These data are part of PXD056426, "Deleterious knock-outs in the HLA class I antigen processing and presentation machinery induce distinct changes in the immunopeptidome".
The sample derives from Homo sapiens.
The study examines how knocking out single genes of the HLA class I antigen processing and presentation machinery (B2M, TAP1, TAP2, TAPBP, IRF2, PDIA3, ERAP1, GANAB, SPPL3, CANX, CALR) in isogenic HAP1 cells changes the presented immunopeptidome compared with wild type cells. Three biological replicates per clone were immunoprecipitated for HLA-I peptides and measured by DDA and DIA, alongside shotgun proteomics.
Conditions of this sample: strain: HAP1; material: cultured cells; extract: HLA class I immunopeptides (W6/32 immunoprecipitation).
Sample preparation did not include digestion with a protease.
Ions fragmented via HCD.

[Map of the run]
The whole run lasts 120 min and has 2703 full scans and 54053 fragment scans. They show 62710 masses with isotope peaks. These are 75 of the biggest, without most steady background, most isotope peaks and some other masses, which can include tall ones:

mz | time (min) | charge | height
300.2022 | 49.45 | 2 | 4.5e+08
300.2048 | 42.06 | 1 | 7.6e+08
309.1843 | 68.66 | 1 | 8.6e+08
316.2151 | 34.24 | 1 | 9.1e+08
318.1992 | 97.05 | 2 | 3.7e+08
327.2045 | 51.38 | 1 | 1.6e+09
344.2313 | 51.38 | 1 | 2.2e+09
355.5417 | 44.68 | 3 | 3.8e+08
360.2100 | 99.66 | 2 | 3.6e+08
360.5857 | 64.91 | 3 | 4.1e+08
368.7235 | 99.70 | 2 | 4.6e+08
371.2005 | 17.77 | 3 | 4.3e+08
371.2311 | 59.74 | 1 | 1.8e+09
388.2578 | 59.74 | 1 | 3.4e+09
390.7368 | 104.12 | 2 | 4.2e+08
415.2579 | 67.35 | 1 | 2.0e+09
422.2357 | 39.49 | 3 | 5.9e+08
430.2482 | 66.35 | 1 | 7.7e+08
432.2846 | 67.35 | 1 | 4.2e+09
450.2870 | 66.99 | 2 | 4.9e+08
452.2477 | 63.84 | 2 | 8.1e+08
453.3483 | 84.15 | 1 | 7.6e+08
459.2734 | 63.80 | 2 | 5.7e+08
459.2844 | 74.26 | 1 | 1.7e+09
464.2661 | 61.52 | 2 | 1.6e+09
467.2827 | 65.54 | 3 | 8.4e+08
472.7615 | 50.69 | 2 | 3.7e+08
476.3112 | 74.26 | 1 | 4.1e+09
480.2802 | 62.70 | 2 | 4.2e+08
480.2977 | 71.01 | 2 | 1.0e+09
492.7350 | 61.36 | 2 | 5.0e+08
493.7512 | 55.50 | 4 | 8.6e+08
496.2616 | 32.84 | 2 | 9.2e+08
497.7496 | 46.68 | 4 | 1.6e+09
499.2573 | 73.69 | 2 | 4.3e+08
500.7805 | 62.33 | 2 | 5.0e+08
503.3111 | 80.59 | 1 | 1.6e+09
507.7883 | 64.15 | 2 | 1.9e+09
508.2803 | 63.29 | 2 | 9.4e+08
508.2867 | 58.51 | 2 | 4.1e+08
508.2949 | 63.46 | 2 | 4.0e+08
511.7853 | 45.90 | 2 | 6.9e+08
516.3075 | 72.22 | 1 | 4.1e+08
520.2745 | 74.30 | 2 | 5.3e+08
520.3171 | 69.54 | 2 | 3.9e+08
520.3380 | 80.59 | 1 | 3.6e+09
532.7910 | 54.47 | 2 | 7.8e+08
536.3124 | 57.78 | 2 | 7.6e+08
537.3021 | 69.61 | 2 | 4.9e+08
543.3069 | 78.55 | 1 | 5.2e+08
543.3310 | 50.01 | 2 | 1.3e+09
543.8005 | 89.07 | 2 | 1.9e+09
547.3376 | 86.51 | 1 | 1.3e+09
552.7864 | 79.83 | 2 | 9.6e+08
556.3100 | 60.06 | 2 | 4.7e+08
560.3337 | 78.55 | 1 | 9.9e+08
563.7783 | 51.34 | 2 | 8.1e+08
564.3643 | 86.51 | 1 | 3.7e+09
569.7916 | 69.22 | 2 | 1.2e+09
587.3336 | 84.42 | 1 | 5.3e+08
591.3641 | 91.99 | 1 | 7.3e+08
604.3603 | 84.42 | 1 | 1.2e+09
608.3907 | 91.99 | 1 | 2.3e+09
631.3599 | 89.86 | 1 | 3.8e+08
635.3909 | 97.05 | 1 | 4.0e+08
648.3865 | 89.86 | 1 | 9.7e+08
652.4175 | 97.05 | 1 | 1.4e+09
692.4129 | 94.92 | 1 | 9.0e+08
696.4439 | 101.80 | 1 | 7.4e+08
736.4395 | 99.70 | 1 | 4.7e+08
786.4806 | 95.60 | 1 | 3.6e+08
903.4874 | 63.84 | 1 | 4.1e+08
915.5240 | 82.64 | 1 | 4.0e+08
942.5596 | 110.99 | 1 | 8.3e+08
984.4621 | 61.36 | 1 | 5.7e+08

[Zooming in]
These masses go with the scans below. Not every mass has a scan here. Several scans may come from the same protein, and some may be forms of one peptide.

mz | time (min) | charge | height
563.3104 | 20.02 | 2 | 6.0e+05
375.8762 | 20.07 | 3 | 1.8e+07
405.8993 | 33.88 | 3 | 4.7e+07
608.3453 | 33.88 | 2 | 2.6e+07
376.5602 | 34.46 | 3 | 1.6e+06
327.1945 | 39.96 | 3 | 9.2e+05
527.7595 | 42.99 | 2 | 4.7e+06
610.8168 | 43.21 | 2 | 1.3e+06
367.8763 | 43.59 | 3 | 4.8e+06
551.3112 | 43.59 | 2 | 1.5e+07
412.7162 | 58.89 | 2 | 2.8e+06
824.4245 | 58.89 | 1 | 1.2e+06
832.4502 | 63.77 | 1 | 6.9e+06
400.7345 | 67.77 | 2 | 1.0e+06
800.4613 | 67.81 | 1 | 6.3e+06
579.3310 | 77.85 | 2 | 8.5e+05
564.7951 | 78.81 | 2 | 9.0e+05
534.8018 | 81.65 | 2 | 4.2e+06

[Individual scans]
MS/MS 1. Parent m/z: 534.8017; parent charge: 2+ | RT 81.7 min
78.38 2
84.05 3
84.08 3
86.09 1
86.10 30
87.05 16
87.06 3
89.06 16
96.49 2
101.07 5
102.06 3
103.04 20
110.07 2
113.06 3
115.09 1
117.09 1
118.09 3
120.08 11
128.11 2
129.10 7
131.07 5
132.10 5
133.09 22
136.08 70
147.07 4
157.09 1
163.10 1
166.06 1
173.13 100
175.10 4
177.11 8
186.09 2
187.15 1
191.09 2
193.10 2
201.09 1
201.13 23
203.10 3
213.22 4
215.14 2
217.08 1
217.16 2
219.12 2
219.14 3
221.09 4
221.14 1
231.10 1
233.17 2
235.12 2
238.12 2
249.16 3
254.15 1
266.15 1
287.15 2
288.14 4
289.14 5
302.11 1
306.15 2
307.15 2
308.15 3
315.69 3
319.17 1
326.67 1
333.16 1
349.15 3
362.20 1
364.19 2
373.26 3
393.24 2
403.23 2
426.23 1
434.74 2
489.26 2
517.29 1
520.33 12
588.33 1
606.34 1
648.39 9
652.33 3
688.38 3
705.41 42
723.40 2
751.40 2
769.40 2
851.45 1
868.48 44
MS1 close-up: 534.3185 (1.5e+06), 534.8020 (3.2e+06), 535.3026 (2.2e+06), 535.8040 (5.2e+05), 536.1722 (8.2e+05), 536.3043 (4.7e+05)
Proposed sequence: SLYGQFRVV [0.99]
Source protein: Protein YIPF4 (YIPF4, Q9BSR8)
Fragment assignments: 84.05 (imm(Q-NH3)), 86.10 (imm(L/I)), 101.07 (imm(Q)), 118.09 (y1), 120.08 (imm(F)), 136.08 (imm(Y)), 173.13 (a2), 186.09 (internal GQ), 193.10 (internal YG-CO), 201.13 (b2), 217.16 (y2), 221.09 (internal YG), 333.16 (internal GQF), 349.15 (internal YGQ), 364.19 (b3), 373.26 (y3), 426.23 (y7-NH3²⁺), 434.74 (y7²⁺), 489.26 (internal GQFR), 520.33 (y4), 648.39 (y5), 688.38 (y6-NH3), 705.41 (y6), 851.45 (y7-NH3), 868.48 (y7)

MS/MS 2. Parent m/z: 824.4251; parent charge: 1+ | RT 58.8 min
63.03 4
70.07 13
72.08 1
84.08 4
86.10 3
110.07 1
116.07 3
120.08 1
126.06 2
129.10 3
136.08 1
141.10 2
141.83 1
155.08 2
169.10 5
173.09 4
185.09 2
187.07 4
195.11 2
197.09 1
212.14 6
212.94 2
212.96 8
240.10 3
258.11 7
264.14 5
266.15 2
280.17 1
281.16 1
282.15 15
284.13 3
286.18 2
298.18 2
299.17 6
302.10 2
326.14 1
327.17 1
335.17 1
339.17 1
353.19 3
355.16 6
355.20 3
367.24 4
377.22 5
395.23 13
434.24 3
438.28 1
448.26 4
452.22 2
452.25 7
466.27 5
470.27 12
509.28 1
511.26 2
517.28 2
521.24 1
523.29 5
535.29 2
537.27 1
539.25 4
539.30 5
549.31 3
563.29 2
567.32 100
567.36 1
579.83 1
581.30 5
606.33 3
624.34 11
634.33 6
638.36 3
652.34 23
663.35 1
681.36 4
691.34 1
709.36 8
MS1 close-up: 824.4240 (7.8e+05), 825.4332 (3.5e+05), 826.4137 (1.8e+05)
Proposed sequence: GEAPPSLGP [0.99]
Source protein: Polyamine deacetylase HDAC10 (HDAC10, Q969S8)
Fragment assignments: 70.07 (imm(P)), 86.10 (imm(L/I)), 116.07 (y1), 141.10 (internal AP-CO), 155.08 (y2-H2O), 169.10 (internal AP), 173.09 (y2), 185.09 (internal PS), 187.07 (b2), 195.11 (internal PP), 258.11 (b3), 264.14 (internal PPS-H2O), 266.15 (internal APP), 280.17 (internal PSL-H2O), 282.15 (internal PPS), 286.18 (y3), 298.18 (internal PSL), 327.17 (a4), 353.19 (internal APPS), 355.16 (b4), 355.20 (y4-H2O), 395.23 (internal PPSL), 452.22 (b5), 452.25 (y5-H2O), 470.27 (y5), 511.26 (a6), 521.24 (b6-H2O), 539.25 (b6), 549.31 (y6-H2O), 567.32 (y6), 624.34 (a7), 634.33 (b7-H2O), 638.36 (y7), 652.34 (b7), 681.36 (a8), 691.34 (b8-H2O), 709.36 (b8)

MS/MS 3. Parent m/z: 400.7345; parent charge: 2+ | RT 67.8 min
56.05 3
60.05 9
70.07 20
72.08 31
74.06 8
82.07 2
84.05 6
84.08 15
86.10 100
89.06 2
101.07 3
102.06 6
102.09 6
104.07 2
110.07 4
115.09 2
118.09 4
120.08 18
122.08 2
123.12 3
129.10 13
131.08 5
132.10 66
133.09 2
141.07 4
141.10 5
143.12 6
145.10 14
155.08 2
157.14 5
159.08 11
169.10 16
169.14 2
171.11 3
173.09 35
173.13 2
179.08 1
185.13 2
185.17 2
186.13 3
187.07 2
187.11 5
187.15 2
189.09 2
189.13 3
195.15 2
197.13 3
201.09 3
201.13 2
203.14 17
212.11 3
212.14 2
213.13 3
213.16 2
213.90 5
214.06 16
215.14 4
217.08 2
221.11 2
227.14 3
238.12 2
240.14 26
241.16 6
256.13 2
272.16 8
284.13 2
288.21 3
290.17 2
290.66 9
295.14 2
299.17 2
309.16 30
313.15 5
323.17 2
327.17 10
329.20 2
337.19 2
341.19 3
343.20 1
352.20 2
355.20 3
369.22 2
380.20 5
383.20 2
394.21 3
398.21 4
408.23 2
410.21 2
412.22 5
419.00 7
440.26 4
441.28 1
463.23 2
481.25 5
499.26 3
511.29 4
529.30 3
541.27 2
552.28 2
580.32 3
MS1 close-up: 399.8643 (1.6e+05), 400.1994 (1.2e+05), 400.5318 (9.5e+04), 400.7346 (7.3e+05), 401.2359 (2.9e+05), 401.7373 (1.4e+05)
Proposed sequence: TAVPAASAL [0.99]
Source protein: Armadillo-like helical domain-containing protein 4 (ARMH4, Q86TY3)
Fragment assignments: 60.05 (imm(S)), 70.07 (imm(P)), 72.08 (imm(V)), 74.06 (a1), 86.10 (imm(L/I)), 131.08 (internal AS-CO), 132.10 (y1), 141.07 (internal AS-H2O), 141.10 (internal PA-CO), 143.12 (internal AV-CO), 145.10 (a2), 155.08 (b2-H2O), 159.08 (internal AS), 169.10 (internal PA), 169.14 (internal VP-CO), 171.11 (internal AV), 173.09 (b2), 185.13 (y2-H2O), 197.13 (internal VP), 203.14 (y2), 240.14 (internal PAA), 272.16 (b3), 290.17 (y3), 327.17 (internal PAAS), 343.20 (y4-H2O), 369.22 (b4), 398.21 (internal PAASA), 440.26 (b5), 511.29 (b6), 529.30 (y6), 580.32 (b7-H2O)

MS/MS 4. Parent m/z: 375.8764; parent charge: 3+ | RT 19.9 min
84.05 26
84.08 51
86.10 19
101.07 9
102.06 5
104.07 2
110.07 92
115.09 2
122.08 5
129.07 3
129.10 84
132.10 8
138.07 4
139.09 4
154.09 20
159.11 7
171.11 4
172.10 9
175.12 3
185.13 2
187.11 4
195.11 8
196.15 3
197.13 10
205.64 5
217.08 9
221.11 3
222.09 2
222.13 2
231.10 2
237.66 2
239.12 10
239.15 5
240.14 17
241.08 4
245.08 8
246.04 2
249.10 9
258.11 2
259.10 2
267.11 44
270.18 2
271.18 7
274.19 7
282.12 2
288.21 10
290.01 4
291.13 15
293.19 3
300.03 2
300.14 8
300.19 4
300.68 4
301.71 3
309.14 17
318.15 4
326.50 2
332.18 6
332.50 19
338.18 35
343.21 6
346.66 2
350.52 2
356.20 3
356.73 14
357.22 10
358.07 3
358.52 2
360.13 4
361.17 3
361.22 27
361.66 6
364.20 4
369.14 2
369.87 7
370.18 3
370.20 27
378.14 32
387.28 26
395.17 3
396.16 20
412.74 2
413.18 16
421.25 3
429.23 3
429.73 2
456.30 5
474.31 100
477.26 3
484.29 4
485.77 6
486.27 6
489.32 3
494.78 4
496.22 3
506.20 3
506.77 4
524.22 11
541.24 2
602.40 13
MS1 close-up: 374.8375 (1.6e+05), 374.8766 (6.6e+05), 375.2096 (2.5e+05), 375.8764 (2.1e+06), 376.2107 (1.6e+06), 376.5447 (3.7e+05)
Proposed sequence: HEEQKSVRL [0.99]
Source protein: MICOS complex subunit MIC25 (CHCHD6, Q9BRQ6)
Fragment assignments: 84.05 (imm(E-H2O)), 84.08 (imm(K-NH3)), 86.10 (imm(L/I)), 101.07 (imm(Q)), 102.06 (imm(E)), 110.07 (imm(H)), 132.10 (y1), 159.11 (internal SV-CO), 187.11 (internal SV), 231.10 (internal EE-CO), 237.66 (y4²⁺), 239.12 (a2), 241.08 (internal EE-H2O), 249.10 (b2-H2O), 258.11 (internal EQ), 259.10 (internal EE), 267.11 (b2), 271.18 (y2-NH3), 288.21 (y2), 293.19 (y5-NH3²⁺), 301.71 (y5²⁺), 318.15 (b5-NH3²⁺), 343.21 (internal SVR), 356.73 (y6-H2O²⁺), 357.22 (y6-NH3²⁺), 361.17 (b6-H2O²⁺), 361.66 (b6-NH3²⁺), 369.87 (precursor-H2O³⁺), 370.18 (b6²⁺), 370.20 (precursor-NH3³⁺), 378.14 (b3-H2O), 387.28 (y3), 396.16 (b3), 421.25 (y7-H2O²⁺), 456.30 (y4-H2O), 474.31 (y4), 485.77 (y8-H2O²⁺), 486.27 (y8-NH3²⁺), 494.78 (y8²⁺), 496.22 (a4), 506.20 (b4-H2O), 524.22 (b4), 602.40 (y5)

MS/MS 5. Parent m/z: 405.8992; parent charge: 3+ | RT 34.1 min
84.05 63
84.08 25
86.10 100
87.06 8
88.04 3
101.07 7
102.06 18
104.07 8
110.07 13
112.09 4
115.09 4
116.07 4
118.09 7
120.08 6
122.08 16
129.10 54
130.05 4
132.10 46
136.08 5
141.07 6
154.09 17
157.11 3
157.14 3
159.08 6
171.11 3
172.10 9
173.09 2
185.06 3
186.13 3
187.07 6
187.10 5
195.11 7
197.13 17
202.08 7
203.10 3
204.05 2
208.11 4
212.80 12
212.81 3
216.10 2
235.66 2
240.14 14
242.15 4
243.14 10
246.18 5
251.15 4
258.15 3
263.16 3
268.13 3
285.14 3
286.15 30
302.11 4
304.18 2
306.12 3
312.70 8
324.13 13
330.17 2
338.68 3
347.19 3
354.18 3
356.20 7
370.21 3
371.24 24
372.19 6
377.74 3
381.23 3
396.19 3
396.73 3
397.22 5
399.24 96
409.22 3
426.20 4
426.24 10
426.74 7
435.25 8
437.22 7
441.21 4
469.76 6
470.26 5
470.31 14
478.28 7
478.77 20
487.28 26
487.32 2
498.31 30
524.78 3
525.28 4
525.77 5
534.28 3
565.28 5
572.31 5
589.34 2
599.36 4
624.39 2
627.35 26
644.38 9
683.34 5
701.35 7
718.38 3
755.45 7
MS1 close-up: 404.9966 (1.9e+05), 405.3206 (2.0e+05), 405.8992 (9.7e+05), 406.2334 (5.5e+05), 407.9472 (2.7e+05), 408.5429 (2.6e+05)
Proposed sequence: RELVEKNSQL [0.99]
Source protein: TSC22 domain family protein 3 (TSC22D3, Q99576)
Fragment assignments: 84.05 (imm(E-H2O)), 84.08 (imm(K-NH3)), 86.10 (imm(L/I)), 87.06 (imm(N)), 101.07 (imm(Q)), 102.06 (imm(E)), 112.09 (imm(R-NH3)), 132.10 (y1), 202.08 (internal NS), 216.10 (internal SQ), 240.14 (internal EK-H2O), 242.15 (y2-H2O), 243.14 (y2-NH3), 258.15 (internal EK), 286.15 (b2), 330.17 (y3-NH3), 354.18 (internal EKN-H2O), 371.24 (a3), 372.19 (internal EKN), 381.23 (b3-H2O), 399.24 (b3), 426.24 (b7-H2O²⁺), 426.74 (b7-NH3²⁺), 435.25 (b7²⁺), 469.76 (b8-H2O²⁺), 470.26 (b8-NH3²⁺), 470.31 (a4), 478.77 (b8²⁺), 498.31 (b4), 534.28 (b9-NH3²⁺), 572.31 (y5-NH3), 589.34 (y5), 599.36 (a5), 627.35 (b5), 701.35 (y6-NH3), 718.38 (y6), 755.45 (b6)

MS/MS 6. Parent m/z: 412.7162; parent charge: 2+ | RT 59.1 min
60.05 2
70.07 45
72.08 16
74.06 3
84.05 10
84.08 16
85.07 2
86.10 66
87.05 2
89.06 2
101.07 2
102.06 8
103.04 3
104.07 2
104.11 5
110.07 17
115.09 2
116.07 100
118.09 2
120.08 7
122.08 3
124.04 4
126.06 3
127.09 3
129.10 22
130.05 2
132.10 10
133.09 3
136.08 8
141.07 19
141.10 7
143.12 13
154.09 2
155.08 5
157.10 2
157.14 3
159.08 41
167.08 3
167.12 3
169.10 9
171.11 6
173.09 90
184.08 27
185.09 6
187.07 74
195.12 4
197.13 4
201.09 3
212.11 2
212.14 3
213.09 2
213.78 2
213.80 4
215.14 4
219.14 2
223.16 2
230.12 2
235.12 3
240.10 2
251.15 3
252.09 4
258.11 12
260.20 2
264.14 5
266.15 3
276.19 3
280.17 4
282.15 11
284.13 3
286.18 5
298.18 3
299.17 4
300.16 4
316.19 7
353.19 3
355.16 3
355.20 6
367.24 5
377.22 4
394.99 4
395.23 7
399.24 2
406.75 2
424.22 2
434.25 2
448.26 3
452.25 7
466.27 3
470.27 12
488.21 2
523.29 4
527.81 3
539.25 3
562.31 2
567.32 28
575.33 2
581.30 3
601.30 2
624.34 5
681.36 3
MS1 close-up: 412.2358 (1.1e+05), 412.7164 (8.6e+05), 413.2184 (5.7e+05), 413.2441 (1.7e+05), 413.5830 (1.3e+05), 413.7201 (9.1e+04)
The same neutral mass as scan 2, at another charge and at about the same time. Shared peaks include that scan's b3, b4, b6, y1, y2, y3, y5 and y6.
Proposed sequence: GEAPPSLGP [0.99]
Source protein: Polyamine deacetylase HDAC10 (HDAC10, Q969S8)
Fragment assignments: 60.05 (imm(S)), 70.07 (imm(P)), 84.05 (imm(E-H2O)), 86.10 (imm(L/I)), 102.06 (imm(E)), 116.07 (y1), 141.10 (internal AP-CO), 143.12 (internal LG-CO), 155.08 (y2-H2O), 157.10 (internal PS-CO), 159.08 (a2), 167.08 (internal PS-H2O), 167.12 (internal PP-CO), 169.10 (internal AP), 171.11 (internal LG), 173.09 (y2), 185.09 (internal PS), 187.07 (b2), 195.12 (internal PP), 201.09 (internal EA), 230.12 (a3), 240.10 (b3-H2O), 258.11 (b3), 264.14 (internal PPS-H2O), 266.15 (internal APP), 280.17 (internal PSL-H2O), 282.15 (internal PPS), 286.18 (y3), 298.18 (internal PSL), 353.19 (internal APPS), 355.16 (b4), 355.20 (y4-H2O), 395.23 (internal PPSL), 452.25 (y5-H2O), 470.27 (y5), 539.25 (b6), 567.32 (y6)

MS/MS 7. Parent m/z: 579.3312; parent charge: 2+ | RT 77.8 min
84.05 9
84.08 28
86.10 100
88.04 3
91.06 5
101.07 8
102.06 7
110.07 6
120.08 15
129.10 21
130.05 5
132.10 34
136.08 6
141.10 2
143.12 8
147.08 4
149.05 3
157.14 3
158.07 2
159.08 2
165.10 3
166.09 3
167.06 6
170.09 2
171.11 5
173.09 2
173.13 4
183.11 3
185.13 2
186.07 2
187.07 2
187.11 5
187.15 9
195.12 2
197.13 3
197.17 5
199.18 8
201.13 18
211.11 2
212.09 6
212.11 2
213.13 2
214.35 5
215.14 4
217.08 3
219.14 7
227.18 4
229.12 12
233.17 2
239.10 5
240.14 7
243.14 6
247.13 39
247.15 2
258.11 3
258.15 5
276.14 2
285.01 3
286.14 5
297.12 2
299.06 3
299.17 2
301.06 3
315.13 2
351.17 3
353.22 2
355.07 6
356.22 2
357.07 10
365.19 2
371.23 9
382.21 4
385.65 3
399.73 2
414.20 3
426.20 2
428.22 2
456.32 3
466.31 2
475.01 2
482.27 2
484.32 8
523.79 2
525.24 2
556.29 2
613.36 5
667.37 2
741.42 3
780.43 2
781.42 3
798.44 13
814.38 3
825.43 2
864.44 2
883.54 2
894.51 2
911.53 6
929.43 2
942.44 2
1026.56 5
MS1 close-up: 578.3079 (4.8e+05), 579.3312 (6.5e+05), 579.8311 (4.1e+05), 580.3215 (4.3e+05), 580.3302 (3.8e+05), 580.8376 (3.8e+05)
Proposed sequence: KEIIEQGIDL [0.99]
Source protein: Brefeldin A-inhibited guanine nucleotide-exchange protein 1 (ARFGEF1, Q9Y6D6)
Fragment assignments: 84.05 (imm(E-H2O)), 84.08 (imm(K-NH3)), 86.10 (imm(L/I)), 88.04 (imm(D)), 101.07 (imm(Q)), 102.06 (imm(E)), 132.10 (y1), 143.12 (internal GI-CO), 171.11 (internal GI), 199.18 (internal II-CO), 215.14 (internal EI-CO), 227.18 (internal II), 229.12 (y2-H2O), 240.14 (b2-H2O), 243.14 (internal EI), 247.13 (y2), 258.11 (internal EQ), 258.15 (b2), 286.14 (internal GID), 297.12 (internal EQG-H2O), 299.17 (internal QGI), 315.13 (internal EQG), 353.22 (b3-H2O), 356.22 (internal EII), 371.23 (b3), 399.73 (b7²⁺), 414.20 (internal QGID), 428.22 (internal IEQG), 456.32 (a4), 466.31 (b4-H2O), 484.32 (b4), 613.36 (b5), 741.42 (b6), 780.43 (b7-H2O), 781.42 (b7-NH3), 798.44 (b7), 883.54 (a8), 894.51 (b8-NH3), 911.53 (b8), 1026.56 (b9)

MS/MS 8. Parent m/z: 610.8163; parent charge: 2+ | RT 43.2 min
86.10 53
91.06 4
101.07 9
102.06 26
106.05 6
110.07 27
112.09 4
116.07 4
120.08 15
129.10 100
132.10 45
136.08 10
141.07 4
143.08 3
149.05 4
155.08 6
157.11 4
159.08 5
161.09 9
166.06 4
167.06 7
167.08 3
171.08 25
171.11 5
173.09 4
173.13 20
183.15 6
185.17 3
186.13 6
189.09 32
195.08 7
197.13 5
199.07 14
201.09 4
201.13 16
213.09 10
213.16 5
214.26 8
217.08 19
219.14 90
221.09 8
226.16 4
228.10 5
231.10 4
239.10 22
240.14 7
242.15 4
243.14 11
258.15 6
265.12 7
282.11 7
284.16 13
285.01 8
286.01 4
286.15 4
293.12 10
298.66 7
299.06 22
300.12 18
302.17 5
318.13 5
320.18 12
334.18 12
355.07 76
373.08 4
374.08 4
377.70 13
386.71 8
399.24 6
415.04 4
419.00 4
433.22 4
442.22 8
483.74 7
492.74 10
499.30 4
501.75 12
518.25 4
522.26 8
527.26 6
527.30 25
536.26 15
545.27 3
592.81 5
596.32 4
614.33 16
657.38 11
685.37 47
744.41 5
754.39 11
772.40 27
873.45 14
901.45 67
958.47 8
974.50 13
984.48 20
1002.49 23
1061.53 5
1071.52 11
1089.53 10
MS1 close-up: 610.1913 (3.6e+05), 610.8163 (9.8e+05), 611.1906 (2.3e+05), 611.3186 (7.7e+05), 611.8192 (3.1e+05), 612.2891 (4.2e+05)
Proposed sequence: RELQSASETSL [0.99]
Source protein: Chromodomain-helicase-DNA-binding protein 9 (CHD9, Q3L8U1)
Fragment assignments: 86.10 (imm(L/I)), 101.07 (imm(Q)), 102.06 (imm(E)), 112.09 (imm(R-NH3)), 132.10 (y1), 141.07 (internal SA-H2O), 159.08 (internal SA), 161.09 (internal TS-CO), 171.08 (internal TS-H2O), 189.09 (internal TS), 199.07 (internal SE-H2O), 201.13 (y2-H2O), 213.09 (internal ET-H2O), 217.08 (internal SE), 219.14 (y2), 231.10 (internal ET), 242.15 (internal LQ), 243.14 (internal EL), 286.15 (b2), 298.66 (b5-H2O²⁺), 300.12 (internal SET-H2O), 302.17 (y3-H2O), 318.13 (internal SET), 320.18 (y3), 334.18 (b6-H2O²⁺), 377.70 (b7-H2O²⁺), 386.71 (b7²⁺), 399.24 (b3), 442.22 (b8-H2O²⁺), 492.74 (b9-H2O²⁺), 499.30 (a4), 501.75 (b9²⁺), 518.25 (y5-H2O), 527.30 (b4), 536.26 (y5), 545.27 (b10²⁺), 596.32 (b5-H2O), 614.33 (b5), 657.38 (a6), 685.37 (b6), 744.41 (a7), 754.39 (b7-H2O), 772.40 (b7), 873.45 (a8), 901.45 (b8), 974.50 (a9), 984.48 (b9-H2O), 1002.49 (b9), 1061.53 (a10), 1071.52 (b10-H2O), 1089.53 (b10)

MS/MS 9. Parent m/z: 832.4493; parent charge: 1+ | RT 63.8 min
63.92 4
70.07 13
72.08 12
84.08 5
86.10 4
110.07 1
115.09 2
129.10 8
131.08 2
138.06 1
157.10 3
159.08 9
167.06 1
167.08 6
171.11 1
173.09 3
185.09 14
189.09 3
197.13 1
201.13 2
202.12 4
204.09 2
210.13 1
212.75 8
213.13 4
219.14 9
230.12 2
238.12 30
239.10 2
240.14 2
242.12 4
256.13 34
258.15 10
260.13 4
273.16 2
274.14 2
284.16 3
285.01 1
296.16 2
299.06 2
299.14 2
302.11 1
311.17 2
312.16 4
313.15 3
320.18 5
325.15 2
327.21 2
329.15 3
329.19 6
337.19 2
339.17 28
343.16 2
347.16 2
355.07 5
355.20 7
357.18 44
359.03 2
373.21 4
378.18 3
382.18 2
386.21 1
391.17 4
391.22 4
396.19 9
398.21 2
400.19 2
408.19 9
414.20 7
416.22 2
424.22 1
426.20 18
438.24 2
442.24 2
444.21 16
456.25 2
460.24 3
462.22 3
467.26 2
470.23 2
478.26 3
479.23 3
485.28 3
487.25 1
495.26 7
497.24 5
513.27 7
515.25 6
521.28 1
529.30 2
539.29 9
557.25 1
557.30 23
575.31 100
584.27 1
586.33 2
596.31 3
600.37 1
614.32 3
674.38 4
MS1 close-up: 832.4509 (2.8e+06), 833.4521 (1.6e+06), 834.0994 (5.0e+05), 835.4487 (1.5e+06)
Proposed sequence: SAVPSATSL [0.90] or VASPSATTV [0.10]
Source protein: Armadillo-like helical domain-containing protein 4 (ARMH4, Q86TY3)
Fragment assignments (top candidate): 70.07 (imm(P)), 72.08 (imm(V)), 86.10 (imm(L/I)), 131.08 (a2), 159.08 (b2), 201.13 (y2-H2O), 219.14 (y2), 238.12 (internal PSA-H2O), 242.12 (internal SAT-H2O), 256.13 (internal PSA), 258.15 (b3), 260.13 (internal SAT), 284.16 (internal VPS), 320.18 (y3), 327.21 (a4), 337.19 (b4-H2O), 347.16 (internal SATS), 355.20 (b4), 357.18 (internal PSAT), 373.21 (y4-H2O), 391.22 (y4), 424.22 (b5-H2O), 442.24 (b5), 444.21 (internal PSATS), 460.24 (y5-H2O), 478.26 (y5), 485.28 (a6), 495.26 (b6-H2O), 513.27 (b6), 557.30 (y6-H2O), 575.31 (y6), 586.33 (a7), 596.31 (b7-H2O), 614.32 (b7), 674.38 (y7)

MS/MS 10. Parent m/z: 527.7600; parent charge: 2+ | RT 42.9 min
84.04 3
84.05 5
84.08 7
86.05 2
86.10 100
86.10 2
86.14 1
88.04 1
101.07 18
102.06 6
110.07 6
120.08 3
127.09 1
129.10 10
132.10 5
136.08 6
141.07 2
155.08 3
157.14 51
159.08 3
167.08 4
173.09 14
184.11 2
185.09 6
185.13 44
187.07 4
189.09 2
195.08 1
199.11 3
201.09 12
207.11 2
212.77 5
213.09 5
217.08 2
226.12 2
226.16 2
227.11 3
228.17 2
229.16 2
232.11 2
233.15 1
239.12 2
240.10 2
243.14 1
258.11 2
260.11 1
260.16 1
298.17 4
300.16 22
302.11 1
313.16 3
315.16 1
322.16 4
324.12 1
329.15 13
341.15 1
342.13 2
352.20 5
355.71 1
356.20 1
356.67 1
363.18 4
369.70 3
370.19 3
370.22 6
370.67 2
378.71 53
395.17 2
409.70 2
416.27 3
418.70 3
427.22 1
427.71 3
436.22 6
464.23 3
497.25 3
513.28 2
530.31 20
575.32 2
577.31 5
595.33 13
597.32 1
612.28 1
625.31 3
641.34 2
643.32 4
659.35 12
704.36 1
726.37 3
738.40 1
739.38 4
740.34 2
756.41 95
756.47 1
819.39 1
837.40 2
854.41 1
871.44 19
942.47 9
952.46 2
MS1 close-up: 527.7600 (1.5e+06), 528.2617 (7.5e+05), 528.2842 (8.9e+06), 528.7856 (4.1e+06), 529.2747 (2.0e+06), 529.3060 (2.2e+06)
Proposed sequence: AEQMPQHTL [0.99]
Source protein: Chromodomain-helicase-DNA-binding protein 9 (CHD9, Q3L8U1)
Fragment assignments: 84.05 (imm(E-H2O)), 86.10 (imm(L/I)), 101.07 (imm(Q)), 102.06 (imm(E)), 110.07 (imm(H)), 132.10 (y1), 173.09 (a2), 201.09 (b2), 233.15 (y2), 298.17 (y5²⁺), 329.15 (b3), 352.20 (y3-H2O), 363.18 (internal PQH), 370.22 (y3), 464.23 (internal PQHT), 577.31 (y5-H2O), 595.33 (y5), 726.37 (y6), 837.40 (y7-NH3)

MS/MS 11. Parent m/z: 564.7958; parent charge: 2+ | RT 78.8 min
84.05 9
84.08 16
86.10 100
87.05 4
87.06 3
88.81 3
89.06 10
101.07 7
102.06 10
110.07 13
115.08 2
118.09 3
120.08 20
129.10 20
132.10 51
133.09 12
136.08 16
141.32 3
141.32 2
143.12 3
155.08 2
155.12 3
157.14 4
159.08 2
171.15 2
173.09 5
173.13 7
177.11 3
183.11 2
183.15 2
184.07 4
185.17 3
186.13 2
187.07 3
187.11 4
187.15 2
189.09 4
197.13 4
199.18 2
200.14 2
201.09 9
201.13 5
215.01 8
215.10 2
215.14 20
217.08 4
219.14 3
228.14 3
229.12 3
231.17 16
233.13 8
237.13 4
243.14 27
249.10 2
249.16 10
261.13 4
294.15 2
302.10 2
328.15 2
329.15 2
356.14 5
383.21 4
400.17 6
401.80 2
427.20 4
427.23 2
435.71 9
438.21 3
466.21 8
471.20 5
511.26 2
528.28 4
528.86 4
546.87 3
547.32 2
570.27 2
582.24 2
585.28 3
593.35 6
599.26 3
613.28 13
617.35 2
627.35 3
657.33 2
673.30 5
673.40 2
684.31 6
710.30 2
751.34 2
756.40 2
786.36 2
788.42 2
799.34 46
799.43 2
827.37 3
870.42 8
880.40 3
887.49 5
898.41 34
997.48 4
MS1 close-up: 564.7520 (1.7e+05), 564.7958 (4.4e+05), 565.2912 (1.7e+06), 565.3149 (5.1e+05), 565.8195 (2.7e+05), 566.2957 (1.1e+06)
Proposed sequence: AEQHFADVVL [0.99]
Source protein: Kelch-like protein 2 (KLHL2, O95198)
Fragment assignments: 84.05 (imm(E-H2O)), 86.10 (imm(L/I)), 101.07 (imm(Q)), 102.06 (imm(E)), 110.07 (imm(H)), 120.08 (imm(F)), 132.10 (y1), 159.08 (internal AD-CO), 173.09 (a2), 187.07 (internal AD), 187.11 (internal DV-CO), 201.09 (b2), 215.10 (internal DV), 231.17 (y2), 329.15 (b3), 400.17 (b7²⁺), 438.21 (a4), 466.21 (b4), 471.20 (internal HFAD), 585.28 (a5), 613.28 (b5), 684.31 (b6), 799.34 (b7), 870.42 (a8), 880.40 (b8-H2O), 898.41 (b8), 997.48 (b9)

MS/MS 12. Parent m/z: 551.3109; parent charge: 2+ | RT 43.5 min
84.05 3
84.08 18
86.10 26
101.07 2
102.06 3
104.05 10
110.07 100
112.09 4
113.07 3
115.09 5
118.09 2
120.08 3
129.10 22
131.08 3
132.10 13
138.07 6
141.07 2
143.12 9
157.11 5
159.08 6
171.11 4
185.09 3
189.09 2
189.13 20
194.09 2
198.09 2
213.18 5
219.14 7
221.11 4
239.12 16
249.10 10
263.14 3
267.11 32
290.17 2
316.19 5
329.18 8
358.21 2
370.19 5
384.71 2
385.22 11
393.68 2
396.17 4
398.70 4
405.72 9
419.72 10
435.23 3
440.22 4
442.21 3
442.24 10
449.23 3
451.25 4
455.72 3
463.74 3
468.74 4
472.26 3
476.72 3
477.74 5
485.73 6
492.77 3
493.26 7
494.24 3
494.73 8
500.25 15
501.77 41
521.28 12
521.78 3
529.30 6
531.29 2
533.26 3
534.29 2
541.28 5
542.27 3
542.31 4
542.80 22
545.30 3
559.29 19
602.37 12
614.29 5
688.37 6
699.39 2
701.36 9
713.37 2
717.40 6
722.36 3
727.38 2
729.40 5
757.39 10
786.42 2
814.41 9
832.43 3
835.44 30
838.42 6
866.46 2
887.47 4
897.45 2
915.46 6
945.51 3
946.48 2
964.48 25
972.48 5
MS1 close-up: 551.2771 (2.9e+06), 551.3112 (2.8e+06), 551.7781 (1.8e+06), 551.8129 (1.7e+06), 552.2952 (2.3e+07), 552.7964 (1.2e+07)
Proposed sequence: RLDDNIRTV [0.99]
Source protein: Vacuolar protein sorting-associated protein 53 homolog (VPS53, Q5VIR6)
Fragment assignments: 86.10 (imm(L/I)), 112.09 (imm(R-NH3)), 118.09 (y1), 219.14 (y2), 358.21 (y3-NH3), 385.22 (b3), 442.24 (b7²⁺), 492.77 (b8²⁺), 500.25 (b4), 542.80 (precursor-NH3²⁺), 602.37 (y5), 614.29 (b5), 699.39 (y6-H2O), 717.40 (y6), 727.38 (b6), 814.41 (y7-H2O), 832.43 (y7), 866.46 (b7-NH3), 945.51 (y8)
Apparently also in the isolation window: REVSSPTGTGL (2+, m/z 552.30): 132.10 (y1), 189.13 (y2), 290.17 (y3), 472.26 (b4), 545.30 (y6), 559.29 (b5), 757.39 (b7), 915.46 (b9), 972.48 (b10)

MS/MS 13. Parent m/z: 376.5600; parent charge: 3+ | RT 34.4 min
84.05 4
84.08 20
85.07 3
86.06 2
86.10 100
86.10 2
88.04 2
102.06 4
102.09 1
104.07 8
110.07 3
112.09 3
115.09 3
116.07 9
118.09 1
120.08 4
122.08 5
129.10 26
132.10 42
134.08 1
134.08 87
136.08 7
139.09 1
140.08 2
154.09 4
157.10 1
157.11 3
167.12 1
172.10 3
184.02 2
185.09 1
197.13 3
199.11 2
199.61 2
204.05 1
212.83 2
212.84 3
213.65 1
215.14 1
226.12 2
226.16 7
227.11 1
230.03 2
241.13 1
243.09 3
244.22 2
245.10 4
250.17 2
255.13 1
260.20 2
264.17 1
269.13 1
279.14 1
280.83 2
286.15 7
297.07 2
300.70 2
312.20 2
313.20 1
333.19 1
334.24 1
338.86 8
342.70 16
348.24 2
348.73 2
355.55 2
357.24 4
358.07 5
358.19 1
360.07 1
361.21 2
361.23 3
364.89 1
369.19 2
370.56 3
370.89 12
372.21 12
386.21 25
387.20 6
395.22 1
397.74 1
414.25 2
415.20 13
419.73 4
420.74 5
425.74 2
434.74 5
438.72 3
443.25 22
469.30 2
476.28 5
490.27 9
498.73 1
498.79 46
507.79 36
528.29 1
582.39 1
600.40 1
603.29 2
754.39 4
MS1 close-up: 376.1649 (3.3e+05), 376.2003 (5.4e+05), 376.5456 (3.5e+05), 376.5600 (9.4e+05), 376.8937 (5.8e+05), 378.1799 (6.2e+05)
Proposed sequence: REELRSPKL [0.99]
Source protein: Serpin H1 (SERPINH1, P50454)
Fragment assignments: 84.05 (imm(E-H2O)), 84.08 (imm(K-NH3)), 86.10 (imm(L/I)), 102.06 (imm(E)), 112.09 (imm(R-NH3)), 132.10 (y1), 157.10 (internal SP-CO), 185.09 (internal SP), 226.16 (internal PK), 260.20 (y2), 269.13 (b2-NH3), 286.15 (b2), 300.70 (y5²⁺), 342.70 (b5²⁺), 348.24 (y6-H2O²⁺), 348.73 (y6-NH3²⁺), 370.56 (precursor-H2O³⁺), 370.89 (precursor-NH3³⁺), 386.21 (b6²⁺), 387.20 (a3), 415.20 (b3), 425.74 (b7-H2O²⁺), 434.74 (b7²⁺), 469.30 (internal RSPK), 490.27 (b8-NH3²⁺), 498.79 (b8²⁺), 528.29 (b4), 754.39 (b6-NH3)

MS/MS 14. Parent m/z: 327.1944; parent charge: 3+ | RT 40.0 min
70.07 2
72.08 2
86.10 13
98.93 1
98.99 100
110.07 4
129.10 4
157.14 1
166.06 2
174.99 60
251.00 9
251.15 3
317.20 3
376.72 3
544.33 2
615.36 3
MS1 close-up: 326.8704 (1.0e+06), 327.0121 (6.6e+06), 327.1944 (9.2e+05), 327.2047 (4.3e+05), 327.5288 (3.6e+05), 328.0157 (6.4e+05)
Proposed sequence: ALKDPVHTV [0.60] or KKAASFQTV [0.10]
Source protein: Importin-11 (IPO11, Q9UI26), if the peptide is right
Fragment assignments (top candidate): 70.07 (imm(P)), 72.08 (imm(V)), 86.10 (imm(L/I)), 110.07 (imm(H)), 157.14 (a2)

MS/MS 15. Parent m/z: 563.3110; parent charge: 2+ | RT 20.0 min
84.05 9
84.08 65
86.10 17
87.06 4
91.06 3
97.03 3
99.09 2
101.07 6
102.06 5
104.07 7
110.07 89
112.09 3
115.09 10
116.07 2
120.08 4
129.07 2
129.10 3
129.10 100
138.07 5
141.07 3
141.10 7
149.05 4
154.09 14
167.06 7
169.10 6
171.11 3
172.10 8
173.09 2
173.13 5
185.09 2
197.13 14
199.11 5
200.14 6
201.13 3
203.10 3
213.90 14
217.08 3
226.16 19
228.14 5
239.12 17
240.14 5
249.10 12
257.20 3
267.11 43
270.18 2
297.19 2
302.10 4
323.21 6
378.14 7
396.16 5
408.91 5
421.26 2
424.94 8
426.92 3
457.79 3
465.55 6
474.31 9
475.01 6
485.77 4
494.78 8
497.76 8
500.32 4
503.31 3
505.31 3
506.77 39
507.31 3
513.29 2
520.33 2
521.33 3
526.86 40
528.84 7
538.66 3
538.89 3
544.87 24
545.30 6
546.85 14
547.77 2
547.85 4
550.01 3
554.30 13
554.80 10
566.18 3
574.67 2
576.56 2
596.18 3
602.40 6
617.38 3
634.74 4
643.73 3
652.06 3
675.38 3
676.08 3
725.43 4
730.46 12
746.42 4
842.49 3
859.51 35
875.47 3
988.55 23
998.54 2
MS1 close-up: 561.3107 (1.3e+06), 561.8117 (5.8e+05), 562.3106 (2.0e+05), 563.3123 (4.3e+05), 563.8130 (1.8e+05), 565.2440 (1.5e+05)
Same neutral mass as scan 4, in a different charge state and at about the same time. Shared peaks include that scan's b2, b3, y4, y5 and y8²⁺.
Proposed sequence: HEEQKSVRL [0.99]
Source protein: MICOS complex subunit MIC25 (CHCHD6, Q9BRQ6)
Fragment assignments: 84.05 (imm(E-H2O)), 84.08 (imm(K-NH3)), 86.10 (imm(L/I)), 101.07 (imm(Q)), 102.06 (imm(E)), 110.07 (imm(H)), 112.09 (imm(R-NH3)), 239.12 (a2), 249.10 (b2-H2O), 267.11 (b2), 378.14 (b3-H2O), 396.16 (b3), 421.26 (y7-H2O²⁺), 474.31 (y4), 485.77 (y8-H2O²⁺), 494.78 (y8²⁺), 497.76 (b8²⁺), 554.30 (precursor-H2O²⁺), 554.80 (precursor-NH3²⁺), 602.40 (y5), 730.46 (y6), 842.49 (y7-NH3), 859.51 (y7), 988.55 (y8)

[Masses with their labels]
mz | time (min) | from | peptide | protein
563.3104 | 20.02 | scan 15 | HEEQKSVRL | CHCHD6
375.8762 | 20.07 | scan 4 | HEEQKSVRL | CHCHD6
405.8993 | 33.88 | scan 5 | RELVEKNSQL | TSC22D3
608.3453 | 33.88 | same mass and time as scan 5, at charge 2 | RELVEKNSQL | TSC22D3
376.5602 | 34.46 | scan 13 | REELRSPKL | SERPINH1
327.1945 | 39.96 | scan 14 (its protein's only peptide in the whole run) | ALKDPVHTV (uncertain) | IPO11, if the peptide is right (rests on one peptide)
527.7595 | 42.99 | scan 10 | AEQMPQHTL | CHD9
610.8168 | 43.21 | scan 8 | RELQSASETSL | CHD9
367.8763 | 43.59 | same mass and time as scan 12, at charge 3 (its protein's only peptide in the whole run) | RLDDNIRTV | VPS53 (rests on one peptide)
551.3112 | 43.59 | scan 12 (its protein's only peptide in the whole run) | RLDDNIRTV | VPS53 (rests on one peptide)
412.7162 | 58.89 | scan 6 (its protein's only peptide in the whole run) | GEAPPSLGP | HDAC10 (rests on one peptide)
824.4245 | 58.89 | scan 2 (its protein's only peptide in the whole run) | GEAPPSLGP | HDAC10 (rests on one peptide)
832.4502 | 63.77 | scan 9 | SAVPSATSL | ARMH4
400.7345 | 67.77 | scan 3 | TAVPAASAL | ARMH4
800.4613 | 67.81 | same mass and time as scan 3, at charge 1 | TAVPAASAL | ARMH4
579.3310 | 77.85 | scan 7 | KEIIEQGIDL | ARFGEF1
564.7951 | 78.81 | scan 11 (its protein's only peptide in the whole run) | AEQHFADVVL | KLHL2 (rests on one peptide)
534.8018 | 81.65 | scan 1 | SLYGQFRVV | YIPF4

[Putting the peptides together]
- Scans 3 and 9: 2 peptides of Armadillo-like helical domain-containing protein 4 (ARMH4, Q86TY3). These scans cover residues 78-86 and 302-310 of its 774 residues.
- Scans 8 and 10: 2 peptides of Chromodomain-helicase-DNA-binding protein 9 (CHD9, Q3L8U1). These scans cover residues 618-626 and 2387-2397 of its 2897 residues.